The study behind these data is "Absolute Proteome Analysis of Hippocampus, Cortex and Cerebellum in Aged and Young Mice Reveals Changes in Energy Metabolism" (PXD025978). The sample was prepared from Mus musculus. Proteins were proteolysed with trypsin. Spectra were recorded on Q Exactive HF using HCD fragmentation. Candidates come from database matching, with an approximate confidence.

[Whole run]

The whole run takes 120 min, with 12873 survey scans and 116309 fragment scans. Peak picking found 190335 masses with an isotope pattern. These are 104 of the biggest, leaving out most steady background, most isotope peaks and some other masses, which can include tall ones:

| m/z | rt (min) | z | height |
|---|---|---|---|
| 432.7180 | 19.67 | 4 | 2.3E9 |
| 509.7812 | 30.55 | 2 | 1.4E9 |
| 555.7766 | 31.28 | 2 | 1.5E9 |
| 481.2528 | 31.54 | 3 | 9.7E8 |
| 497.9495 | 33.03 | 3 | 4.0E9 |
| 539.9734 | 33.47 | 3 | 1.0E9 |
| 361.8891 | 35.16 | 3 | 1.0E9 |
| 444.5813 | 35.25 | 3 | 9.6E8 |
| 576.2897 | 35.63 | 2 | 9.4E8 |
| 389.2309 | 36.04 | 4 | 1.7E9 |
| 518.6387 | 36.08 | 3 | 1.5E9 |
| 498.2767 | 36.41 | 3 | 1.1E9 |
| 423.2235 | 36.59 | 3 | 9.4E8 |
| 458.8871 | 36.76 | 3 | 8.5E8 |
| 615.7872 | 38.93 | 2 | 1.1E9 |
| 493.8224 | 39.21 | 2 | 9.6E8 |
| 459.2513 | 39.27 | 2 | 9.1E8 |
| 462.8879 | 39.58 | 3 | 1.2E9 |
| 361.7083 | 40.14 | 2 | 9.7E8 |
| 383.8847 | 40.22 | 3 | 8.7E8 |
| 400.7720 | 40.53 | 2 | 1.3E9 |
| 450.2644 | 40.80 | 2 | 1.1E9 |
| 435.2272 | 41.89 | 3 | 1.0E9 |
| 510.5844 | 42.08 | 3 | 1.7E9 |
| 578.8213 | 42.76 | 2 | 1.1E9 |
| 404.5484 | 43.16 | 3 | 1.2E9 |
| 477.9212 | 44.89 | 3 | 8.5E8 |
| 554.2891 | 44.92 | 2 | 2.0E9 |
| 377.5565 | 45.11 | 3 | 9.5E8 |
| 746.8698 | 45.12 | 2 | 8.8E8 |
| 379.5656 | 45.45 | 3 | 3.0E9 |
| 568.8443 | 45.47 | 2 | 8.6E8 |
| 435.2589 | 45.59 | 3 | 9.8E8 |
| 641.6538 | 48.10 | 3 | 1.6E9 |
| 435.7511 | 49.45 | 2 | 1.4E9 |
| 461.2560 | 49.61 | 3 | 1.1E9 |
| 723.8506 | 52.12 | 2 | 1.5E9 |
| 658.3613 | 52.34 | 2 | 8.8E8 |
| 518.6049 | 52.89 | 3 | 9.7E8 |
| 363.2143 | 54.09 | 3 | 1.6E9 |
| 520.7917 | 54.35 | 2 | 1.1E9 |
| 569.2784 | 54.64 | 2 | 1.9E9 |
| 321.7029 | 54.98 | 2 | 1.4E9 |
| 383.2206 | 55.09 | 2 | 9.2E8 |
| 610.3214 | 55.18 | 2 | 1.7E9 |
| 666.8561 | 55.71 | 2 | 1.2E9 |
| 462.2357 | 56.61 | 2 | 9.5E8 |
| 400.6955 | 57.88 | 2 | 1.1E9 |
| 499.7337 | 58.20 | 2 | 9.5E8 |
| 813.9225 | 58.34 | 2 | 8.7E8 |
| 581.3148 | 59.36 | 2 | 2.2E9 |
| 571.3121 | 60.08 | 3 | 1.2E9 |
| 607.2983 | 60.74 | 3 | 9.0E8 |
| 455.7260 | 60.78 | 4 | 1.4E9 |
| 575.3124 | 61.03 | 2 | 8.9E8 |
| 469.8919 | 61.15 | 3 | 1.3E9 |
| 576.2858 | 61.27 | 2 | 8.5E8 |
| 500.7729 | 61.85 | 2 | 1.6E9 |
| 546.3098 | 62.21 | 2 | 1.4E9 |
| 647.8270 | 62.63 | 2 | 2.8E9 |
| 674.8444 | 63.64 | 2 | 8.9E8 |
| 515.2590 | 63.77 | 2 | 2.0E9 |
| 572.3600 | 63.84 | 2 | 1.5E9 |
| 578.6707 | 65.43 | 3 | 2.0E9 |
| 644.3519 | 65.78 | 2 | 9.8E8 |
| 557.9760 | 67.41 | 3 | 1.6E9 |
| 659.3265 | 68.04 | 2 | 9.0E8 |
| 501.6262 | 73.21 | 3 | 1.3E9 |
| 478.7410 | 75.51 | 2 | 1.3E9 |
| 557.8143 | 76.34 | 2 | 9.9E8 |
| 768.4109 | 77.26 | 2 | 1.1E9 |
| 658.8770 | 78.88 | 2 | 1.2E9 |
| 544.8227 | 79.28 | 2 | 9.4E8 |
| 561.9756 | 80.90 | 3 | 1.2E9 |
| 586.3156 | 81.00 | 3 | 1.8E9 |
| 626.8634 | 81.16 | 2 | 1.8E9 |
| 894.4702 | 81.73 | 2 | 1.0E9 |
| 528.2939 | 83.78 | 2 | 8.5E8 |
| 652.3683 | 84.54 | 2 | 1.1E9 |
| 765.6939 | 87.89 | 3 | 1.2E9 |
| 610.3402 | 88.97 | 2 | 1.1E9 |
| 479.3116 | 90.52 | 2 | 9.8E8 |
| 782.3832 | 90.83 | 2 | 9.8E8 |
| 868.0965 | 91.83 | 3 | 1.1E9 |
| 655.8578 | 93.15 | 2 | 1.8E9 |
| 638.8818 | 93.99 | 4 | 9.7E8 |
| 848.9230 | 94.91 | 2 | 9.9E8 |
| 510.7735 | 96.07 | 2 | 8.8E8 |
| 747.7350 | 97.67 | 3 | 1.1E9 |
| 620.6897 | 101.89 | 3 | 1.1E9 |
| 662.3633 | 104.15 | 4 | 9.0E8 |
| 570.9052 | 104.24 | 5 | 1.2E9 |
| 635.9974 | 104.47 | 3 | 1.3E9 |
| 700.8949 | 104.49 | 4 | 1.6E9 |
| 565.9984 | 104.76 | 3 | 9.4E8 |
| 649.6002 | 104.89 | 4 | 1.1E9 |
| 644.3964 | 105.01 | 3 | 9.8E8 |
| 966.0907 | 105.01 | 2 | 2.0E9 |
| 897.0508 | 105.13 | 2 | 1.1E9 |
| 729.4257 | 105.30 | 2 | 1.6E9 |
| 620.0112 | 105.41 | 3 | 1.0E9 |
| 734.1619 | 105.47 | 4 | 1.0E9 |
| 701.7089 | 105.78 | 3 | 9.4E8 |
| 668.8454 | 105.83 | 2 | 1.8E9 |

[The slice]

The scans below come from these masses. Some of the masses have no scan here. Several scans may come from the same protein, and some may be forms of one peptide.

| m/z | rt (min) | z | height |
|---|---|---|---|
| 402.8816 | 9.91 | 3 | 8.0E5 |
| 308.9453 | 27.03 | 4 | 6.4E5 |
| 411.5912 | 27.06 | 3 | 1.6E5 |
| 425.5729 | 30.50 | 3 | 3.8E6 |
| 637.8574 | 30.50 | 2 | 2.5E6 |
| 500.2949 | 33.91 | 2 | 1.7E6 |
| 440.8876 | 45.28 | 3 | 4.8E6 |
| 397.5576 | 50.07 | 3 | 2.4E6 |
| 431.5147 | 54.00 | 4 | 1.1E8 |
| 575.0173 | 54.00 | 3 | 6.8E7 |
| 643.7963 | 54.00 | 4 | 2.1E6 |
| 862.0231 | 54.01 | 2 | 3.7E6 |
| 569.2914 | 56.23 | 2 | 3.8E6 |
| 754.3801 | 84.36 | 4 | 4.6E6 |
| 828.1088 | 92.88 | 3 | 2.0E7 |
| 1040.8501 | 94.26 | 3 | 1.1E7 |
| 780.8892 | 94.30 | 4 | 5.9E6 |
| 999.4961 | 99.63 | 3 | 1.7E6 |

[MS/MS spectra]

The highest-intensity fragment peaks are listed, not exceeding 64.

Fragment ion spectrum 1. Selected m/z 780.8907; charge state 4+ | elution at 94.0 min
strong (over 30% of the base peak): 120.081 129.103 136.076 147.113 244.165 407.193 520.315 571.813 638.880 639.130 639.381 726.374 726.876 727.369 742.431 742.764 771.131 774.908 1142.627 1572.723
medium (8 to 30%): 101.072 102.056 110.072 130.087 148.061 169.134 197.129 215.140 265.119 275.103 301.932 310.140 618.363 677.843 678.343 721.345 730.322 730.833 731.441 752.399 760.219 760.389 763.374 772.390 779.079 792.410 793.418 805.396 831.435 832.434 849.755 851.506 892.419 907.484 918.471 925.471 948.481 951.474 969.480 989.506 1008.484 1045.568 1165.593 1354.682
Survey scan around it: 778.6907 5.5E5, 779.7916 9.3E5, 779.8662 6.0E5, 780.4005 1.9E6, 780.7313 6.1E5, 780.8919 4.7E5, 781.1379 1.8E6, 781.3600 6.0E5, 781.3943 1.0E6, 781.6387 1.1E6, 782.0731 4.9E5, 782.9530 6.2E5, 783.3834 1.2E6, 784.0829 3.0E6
Candidate sequences:
#1 EYDPVEARQGQDAIPPPDPGEQIFNLPK (90%)
Explained peaks:
y1 147.113
y2 244.165
y5 618.363
y6 731.441
y9 1045.568
y10 1142.627
y10^2 571.813
y12 1354.682
y12^2 677.843
y13^2 726.374
y14^2 774.908
y15^2 831.435
b13^2 730.322
b14 1572.723
y1-18 129.103
y1-17 130.087
b2-18 275.103
a1 102.056
a2 265.119
internal PPD 310.140
internal PPPD 407.193
imm Q 101.072
imm F 120.081
imm Y 136.076
y12^2 isotope 678.343
y13^2 isotope 726.876

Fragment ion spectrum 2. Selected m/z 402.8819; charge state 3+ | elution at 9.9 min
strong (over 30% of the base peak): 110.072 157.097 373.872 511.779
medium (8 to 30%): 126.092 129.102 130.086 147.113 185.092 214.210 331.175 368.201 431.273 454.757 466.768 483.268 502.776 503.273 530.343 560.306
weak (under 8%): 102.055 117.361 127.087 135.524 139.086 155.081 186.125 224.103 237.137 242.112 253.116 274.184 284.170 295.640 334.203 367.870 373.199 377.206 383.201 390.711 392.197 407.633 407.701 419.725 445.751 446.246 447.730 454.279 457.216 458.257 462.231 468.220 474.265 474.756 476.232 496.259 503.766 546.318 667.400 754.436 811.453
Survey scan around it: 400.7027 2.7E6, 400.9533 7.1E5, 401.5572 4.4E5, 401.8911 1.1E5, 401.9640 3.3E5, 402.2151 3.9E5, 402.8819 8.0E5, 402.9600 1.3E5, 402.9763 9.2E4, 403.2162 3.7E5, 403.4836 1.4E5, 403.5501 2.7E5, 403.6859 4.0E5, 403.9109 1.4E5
Candidate sequences:
#1 SPGGPGSHVRQK (99%)
Explained peaks:
y1 147.113
y3 431.273
y4 530.343
y5 667.400
y5^2 334.203
y6 754.436
y7 811.453
y8^2 454.757
y9^2 483.268
y10^2 511.779
y11^2 560.306
y11^3 373.872
b2 185.092
b3 242.112
y1-18 129.102
y1-17 130.086
y8-18^2 445.751
y8-17^2 446.246
y9-18^2 474.265
y9-17^2 474.756
y10-18^2 502.776
b3-18 224.103
a2 157.097
internal PG-28 127.087
internal PG 155.081
internal HV 237.137
imm H 110.072

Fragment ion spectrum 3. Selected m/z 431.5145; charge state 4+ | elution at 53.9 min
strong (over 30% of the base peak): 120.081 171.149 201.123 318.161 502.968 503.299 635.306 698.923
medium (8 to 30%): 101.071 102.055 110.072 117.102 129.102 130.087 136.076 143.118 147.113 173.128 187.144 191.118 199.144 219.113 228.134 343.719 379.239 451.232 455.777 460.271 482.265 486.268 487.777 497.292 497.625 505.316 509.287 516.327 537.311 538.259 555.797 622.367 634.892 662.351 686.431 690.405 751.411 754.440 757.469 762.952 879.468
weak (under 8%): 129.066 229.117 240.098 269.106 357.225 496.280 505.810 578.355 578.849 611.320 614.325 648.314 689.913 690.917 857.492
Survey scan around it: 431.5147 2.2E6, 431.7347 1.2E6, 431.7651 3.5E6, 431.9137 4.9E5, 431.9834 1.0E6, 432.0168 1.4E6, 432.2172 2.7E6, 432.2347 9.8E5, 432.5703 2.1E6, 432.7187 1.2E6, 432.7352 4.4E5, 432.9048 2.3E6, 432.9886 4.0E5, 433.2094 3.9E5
Candidate sequences:
#1 VVQQLRLEAGLNRVK (99%)
Explained peaks:
y1 147.113
y4 516.327
y6 686.431
y6^2 343.719
y7 757.469
y7^2 379.239
y10^2 578.355
y11^2 634.892
y12^2 698.923
y13^2 762.952
b2 199.144
y1-18 129.102
y1-17 130.087
y12-18^2 689.913
y12-17^2 690.405
y13-17^2 754.440
a2 171.149
imm Q 101.071
imm E 102.055

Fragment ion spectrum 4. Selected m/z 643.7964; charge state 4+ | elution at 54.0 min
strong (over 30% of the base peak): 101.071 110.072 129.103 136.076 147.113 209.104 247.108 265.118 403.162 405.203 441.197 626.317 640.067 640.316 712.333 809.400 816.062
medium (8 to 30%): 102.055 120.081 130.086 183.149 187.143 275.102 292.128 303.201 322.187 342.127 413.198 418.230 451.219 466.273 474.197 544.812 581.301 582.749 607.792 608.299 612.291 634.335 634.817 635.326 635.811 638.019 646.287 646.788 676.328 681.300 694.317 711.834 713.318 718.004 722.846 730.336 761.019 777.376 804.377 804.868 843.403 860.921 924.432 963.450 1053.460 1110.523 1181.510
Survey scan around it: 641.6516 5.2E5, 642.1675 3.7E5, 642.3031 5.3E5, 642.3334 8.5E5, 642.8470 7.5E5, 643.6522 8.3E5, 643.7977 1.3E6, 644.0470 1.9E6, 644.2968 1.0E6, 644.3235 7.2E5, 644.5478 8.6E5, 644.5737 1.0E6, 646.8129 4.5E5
Candidate sequences:
#1 EYQAMRENQLQQEDPMDRYK (99%)
Explained peaks:
y1 147.113
y3 466.273
y4 581.301
y5 712.333
y6 809.400
y6^2 405.203
y7 924.432
y8 1053.460
y9 1181.510
y11^2 711.834
y16^3 694.317
y17^3 718.004
y1-18 129.103
y1-17 130.086
y9-17^2 582.749
y10-18^2 646.287
y10-17^2 646.788
b2-18 275.102
b3-18 403.162
b4-18 474.197
a1 102.055
a2 265.118
internal YQ 292.128
internal EDP 342.127
imm Q 101.071
imm Y 136.076

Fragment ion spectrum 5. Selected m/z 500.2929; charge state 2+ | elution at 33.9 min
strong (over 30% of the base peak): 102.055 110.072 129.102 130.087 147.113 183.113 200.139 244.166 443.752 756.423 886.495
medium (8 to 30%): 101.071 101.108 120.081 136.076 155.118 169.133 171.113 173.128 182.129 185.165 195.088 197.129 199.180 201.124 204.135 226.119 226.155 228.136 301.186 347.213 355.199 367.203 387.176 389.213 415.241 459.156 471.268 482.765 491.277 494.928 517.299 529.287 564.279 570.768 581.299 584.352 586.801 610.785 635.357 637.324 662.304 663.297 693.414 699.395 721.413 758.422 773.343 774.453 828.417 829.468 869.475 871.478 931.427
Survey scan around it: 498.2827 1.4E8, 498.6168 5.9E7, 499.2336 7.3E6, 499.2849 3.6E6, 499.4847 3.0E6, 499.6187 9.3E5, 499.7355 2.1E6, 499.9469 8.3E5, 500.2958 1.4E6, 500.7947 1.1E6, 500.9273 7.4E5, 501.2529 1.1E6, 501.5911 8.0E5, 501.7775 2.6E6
Candidate sequences:
#1 IGAGRLMGPK (99%)
Explained peaks:
y1 147.113
y2 244.166
y3 301.186
y7 758.422
y8 829.468
y8^2 415.241
y9 886.495
y9^2 443.752
b2 171.113
b5^2 228.136
b7 699.395
b8 756.423
y1-18 129.102
y1-17 130.087
y2-18 226.155
y9-17 869.475
imm K 101.108

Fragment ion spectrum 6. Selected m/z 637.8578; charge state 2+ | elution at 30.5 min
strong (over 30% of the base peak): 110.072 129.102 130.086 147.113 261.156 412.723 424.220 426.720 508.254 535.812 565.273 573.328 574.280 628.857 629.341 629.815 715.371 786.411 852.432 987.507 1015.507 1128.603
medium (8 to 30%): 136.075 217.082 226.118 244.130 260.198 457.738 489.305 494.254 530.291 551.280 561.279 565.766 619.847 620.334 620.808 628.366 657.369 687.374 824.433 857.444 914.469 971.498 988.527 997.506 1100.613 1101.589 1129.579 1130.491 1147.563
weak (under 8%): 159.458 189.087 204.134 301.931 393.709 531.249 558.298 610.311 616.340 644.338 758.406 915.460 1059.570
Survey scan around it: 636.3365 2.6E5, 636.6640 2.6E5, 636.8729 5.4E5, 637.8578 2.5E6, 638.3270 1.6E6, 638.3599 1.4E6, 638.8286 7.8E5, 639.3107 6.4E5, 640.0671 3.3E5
Candidate sequences:
#1 RSQSVVEAGTLK (99%)
Explained peaks:
y1 147.113
y2 260.198
y5 489.305
b5 558.298
b6 657.369
b7 786.411
b7^2 393.709
b8 857.444
b9 914.469
b9^2 457.738
b10 1015.507
b10^2 508.254
b11 1128.603
y1-18 129.102
y1-17 130.086
y11-17 1101.589
b10-18 997.506
p-18^2 628.857
p-17^2 629.341

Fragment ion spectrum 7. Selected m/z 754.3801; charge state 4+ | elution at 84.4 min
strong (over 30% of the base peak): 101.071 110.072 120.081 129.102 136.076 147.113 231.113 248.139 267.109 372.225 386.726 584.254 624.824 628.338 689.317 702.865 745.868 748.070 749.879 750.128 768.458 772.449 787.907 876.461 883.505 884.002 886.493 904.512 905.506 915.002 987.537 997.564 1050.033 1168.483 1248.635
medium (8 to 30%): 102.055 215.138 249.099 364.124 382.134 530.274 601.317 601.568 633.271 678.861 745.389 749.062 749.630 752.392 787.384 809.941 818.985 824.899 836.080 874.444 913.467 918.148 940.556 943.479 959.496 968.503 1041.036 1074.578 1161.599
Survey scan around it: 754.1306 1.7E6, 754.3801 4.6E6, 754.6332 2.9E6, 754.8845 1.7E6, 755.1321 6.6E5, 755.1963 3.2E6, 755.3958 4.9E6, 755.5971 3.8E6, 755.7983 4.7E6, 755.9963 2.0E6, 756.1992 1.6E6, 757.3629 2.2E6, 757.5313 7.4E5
Candidate sequences:
#1 QFCLQNAQHDPLLTGVSSSTNPFRPQK selected as M+1 (80%)
#2 QFCLQN(deam)AQHDPLLTGVSSSTNPFRPQK (10%)
Explained peaks (top candidate):
y1 147.113
y3 372.225
y6 772.449
y6^2 386.726
y7 886.493
y8 987.537
y9 1074.578
y10 1161.599
y11 1248.635
y11^2 624.824
y13^2 702.865
y15^2 809.941
y17^2 915.002
y19^2 1041.036
y25^3 913.467
y1-18 129.102
b10-17 1168.483
b10-18^2 584.254
b11-17^2 633.271
b12-18^2 689.317
b13-18^2 745.868
b15-18^2 824.899
b16-18^2 874.444
a1 101.071
a2 248.139
p-18^4 749.630
p-17^4 749.879
internal LT 215.138
imm H 110.072
imm F 120.081
p-17^4 isotope 750.128

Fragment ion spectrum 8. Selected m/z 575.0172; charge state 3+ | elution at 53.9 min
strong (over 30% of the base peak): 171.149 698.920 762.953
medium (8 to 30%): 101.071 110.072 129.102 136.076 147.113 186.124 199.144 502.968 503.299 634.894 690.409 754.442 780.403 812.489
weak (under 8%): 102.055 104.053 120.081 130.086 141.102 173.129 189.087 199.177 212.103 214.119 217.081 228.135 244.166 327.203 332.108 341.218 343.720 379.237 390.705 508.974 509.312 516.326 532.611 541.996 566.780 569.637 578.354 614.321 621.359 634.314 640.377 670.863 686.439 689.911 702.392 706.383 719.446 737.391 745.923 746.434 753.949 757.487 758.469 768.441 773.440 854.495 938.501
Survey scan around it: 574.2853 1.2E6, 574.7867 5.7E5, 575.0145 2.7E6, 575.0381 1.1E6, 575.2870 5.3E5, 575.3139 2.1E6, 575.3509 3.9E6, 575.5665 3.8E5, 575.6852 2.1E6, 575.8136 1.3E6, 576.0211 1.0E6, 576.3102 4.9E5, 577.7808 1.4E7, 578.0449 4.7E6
Same neutral mass as scan 3, at another charge and at about the same time. The peaks in common include scan 3's y1, y4, y6^2, y7^2, y10^2, y11^2, y12^2 and y13^2.
Candidate sequences:
#1 VVQQLRLEAGLNRVK (99%)
Explained peaks:
y1 147.113
y4 516.326
y6^2 343.720
y7^2 379.237
y10^2 578.354
y11^2 634.894
y12^2 698.920
y13^2 762.953
y13^3 508.974
y14^2 812.489
y14^3 541.996
b2 199.144
b3 327.203
y1-18 129.102
y1-17 130.086
y12-17^2 690.409
y13-18^2 753.949
y13-17^2 754.442
a2 171.149
internal VQ 228.135
imm Q 101.071
imm E 102.055
y13^3 isotope 509.312

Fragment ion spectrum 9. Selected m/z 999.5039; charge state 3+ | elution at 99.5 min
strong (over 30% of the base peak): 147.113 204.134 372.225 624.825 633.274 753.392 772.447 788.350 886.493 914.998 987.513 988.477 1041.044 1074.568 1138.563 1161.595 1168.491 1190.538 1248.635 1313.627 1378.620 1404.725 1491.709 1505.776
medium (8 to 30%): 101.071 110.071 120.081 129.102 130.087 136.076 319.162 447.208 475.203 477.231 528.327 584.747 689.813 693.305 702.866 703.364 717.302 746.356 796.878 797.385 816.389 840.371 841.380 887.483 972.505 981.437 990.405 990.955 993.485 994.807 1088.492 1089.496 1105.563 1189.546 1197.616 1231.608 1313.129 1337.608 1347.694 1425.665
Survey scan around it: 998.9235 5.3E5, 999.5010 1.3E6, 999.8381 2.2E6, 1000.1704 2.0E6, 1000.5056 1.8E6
Candidate sequences:
#1 (pyro)-QFCLQNAQHDPLLTGVSSSTNPFRPQK (90%)
Explained peaks:
y1 147.113
y3 372.225
y4 528.327
y6 772.447
y7 886.493
y9 1074.568
y10 1161.595
y11 1248.635
y11^2 624.825
y12 1347.694
y13 1404.725
y13^2 702.866
y14 1505.776
y14^2 753.392
y17^2 914.998
y18^2 972.505
y19^2 1041.044
y22^2 1197.616
b4 475.203
b6 717.302
b7 788.350
b10 1168.491
b10^2 584.747
b11^2 633.274
b12 1378.620
b12^2 689.813
b13 1491.709
b13^2 746.356
b14^2 796.878
b24^2 1313.129
y1-18 129.102
y1-17 130.087
y11-17 1231.608
b15-18^2 816.389
a4 447.208
p-18^3 993.485
imm Q 101.071
imm H 110.071
imm F 120.081
y13^2 isotope 703.364
b14^2 isotope 797.385
b24^2 isotope 1313.627

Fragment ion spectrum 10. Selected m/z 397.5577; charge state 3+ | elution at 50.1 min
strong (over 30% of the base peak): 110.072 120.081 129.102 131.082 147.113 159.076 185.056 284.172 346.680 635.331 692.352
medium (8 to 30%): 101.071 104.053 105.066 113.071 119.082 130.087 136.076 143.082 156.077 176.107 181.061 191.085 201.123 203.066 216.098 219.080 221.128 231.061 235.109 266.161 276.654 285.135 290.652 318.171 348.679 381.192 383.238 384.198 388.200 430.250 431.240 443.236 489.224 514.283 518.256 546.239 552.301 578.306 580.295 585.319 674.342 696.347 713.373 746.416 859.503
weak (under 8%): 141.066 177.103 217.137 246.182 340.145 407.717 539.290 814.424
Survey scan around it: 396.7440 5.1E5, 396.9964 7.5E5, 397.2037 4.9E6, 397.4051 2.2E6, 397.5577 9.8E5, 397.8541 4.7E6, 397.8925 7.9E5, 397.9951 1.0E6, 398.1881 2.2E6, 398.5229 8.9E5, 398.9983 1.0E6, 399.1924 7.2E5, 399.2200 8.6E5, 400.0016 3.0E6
Candidate sequences:
#1 LSMLSIRENK (90%)
Explained peaks:
y1 147.113
y2^2 131.082
y6 746.416
y7 859.503
y7^2 430.250
y9^2 539.290
b2 201.123
y1-18 129.102
y1-17 130.087
imm M 104.053

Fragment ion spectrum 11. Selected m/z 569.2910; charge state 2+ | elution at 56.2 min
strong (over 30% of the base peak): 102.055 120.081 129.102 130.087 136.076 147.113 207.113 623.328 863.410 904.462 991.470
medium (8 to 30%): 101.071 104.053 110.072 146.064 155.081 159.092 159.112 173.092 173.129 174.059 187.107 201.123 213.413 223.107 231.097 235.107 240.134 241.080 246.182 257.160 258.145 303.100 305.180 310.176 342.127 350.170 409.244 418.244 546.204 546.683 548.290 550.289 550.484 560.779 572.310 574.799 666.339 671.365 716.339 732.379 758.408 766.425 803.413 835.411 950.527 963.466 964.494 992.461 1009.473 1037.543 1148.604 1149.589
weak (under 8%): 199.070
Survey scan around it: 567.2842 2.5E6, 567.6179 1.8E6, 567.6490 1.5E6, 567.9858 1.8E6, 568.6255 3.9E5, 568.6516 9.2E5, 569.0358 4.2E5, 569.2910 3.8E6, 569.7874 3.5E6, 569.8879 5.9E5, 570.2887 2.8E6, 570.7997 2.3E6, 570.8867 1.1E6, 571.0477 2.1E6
Candidate sequences:
#1 (ac)-MEVRASFQK (99%)
Explained peaks:
y1 147.113
y7^2 418.244
b1 174.059
b2 303.100
b6 716.339
b7 863.410
b8 991.470
y1-18 129.102
y1-17 130.087
y2-18 257.160
y2-17 258.145
a1 146.064
a7 835.411
p-17^2 560.779
imm Q 101.071
imm E 102.055
imm M 104.053
imm F 120.081
Likely co-fragmented peptide: SFTAEEDIVK, 2+, precursor 569.79. Ions: b2 235.107, y2 246.182, y6 732.379, y7 803.413, y8 904.462, b9 992.461

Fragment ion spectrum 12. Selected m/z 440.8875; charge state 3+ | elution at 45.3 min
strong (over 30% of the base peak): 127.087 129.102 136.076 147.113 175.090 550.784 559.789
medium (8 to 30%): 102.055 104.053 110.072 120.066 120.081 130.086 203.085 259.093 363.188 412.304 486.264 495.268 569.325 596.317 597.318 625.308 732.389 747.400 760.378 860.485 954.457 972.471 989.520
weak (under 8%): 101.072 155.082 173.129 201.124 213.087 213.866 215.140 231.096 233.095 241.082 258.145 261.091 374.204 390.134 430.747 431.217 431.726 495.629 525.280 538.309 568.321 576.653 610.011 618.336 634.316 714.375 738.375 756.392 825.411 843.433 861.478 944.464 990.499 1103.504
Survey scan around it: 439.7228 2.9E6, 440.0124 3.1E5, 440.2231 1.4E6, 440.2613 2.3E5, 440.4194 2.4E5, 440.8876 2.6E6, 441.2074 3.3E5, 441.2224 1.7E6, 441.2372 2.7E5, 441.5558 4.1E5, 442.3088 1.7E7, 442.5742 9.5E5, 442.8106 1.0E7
Candidate sequences:
#1 AMEEILRDSEK (99%)
Explained peaks:
y1 147.113
y3 363.188
y5 634.316
y6 747.400
y6^2 374.204
y7 860.485
y7^2 430.747
y8 989.520
y8^2 495.268
y9^2 559.789
y10^2 625.308
b2 203.085
b7 843.433
y1-18 129.102
y1-17 130.086
y2-18 258.145
y4-17^2 231.096
y8-18^2 486.264
y9-18^2 550.784
a2 175.090
internal ME-28 233.095
internal EE-18 241.082
internal EE 259.093
internal ME 261.091
internal MEE 390.134
imm E 102.055
imm M 104.053

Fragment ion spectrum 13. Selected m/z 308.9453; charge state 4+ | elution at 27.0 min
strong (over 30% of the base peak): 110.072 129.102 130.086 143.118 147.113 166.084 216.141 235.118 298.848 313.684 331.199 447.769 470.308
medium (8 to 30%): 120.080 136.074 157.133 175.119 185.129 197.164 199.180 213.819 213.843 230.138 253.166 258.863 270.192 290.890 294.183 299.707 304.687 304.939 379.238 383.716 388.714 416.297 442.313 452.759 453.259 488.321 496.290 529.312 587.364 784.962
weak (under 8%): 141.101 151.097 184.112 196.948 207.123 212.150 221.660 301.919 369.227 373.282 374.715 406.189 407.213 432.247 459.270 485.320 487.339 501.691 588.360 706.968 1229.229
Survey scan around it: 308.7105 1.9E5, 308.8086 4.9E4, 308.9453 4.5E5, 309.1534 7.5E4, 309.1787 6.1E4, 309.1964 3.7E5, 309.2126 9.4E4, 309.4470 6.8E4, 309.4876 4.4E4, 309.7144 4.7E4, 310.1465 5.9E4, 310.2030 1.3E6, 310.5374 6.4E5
Candidate sequences:
#1 KLPHGLGNLRK (99%)
Explained peaks:
y1 147.113
y3 416.297
y5 587.364
y5^2 294.183
y7^2 379.238
y8^2 447.769
y8^3 298.848
y9^2 496.290
y9^3 331.199
b6^3 216.141
y1-18 129.102
y1-17 130.086
b4-17 459.270
b4-17^2 230.138
p-17^4 304.687
imm H 110.072
p-17^4 isotope 304.939

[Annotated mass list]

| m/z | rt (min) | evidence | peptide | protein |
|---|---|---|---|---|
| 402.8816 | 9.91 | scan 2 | SPGGPGSHVRQK | Trim3 |
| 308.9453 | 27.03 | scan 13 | KLPHGLGNLRK | Shoc2 |
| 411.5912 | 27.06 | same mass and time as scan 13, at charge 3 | KLPHGLGNLRK | Shoc2 |
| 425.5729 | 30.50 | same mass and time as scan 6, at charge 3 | RSQSVVEAGTLK | Clvs1 |
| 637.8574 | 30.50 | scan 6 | RSQSVVEAGTLK | Clvs1 |
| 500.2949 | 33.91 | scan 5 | IGAGRLMGPK | Trim3 |
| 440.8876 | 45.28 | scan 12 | AMEEILRDSEK | Rabgap1l |
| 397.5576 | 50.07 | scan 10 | LSMLSIRENK | Shoc2 |
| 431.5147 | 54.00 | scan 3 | VVQQLRLEAGLNRVK | Gng5 |
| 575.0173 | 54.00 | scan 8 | VVQQLRLEAGLNRVK | Gng5 |
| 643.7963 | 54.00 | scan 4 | EYQAMRENQLQQEDPMDRYK | Rabgap1l |
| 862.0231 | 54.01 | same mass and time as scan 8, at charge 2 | VVQQLRLEAGLNRVK | Gng5 |
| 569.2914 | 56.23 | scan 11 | (ac)-MEVRASFQK | Rabgap1l |
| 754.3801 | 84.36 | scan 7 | QFCLQNAQHDPLLTGVSSSTNPFRPQK selected as M+1 (uncertain) | Gng5 |
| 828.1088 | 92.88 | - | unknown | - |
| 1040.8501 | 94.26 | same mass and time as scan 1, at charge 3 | EYDPVEARQGQDAIPPPDPGEQIFNLPK | Mapre2 |
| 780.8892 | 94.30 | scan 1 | EYDPVEARQGQDAIPPPDPGEQIFNLPK | Mapre2 |
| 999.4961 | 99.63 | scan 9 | (pyro)-QFCLQNAQHDPLLTGVSSSTNPFRPQK | Gng5 |

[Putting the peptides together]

- Scans 2 and 5: 2 peptides of Tripartite motif-containing protein 3 (Trim3, Q9R1R2). These scans cover residues 437-448 and 570-579 of its 744 residues.
- Scans 3, 7, 8 and 9: 2 peptides of Guanine nucleotide-binding protein G(I)/G(S)/G(O) subunit gamma-5 (Gng5, Q80SZ7). These scans cover residues 13-27 and 37-63 of its 68 residues.
- Scans 4, 11 and 12: 3 peptides of Rab GTPase-activating protein 1-like (Rabgap1l, A6H6A9). These scans cover residues 1-9, 58-68 and 792-811 of its 815 residues.
- Scans 10 and 13: 2 peptides of Leucine-rich repeat protein SHOC-2 (Shoc2, O88520). These scans cover residues 217-226 and 439-449 of its 582 residues.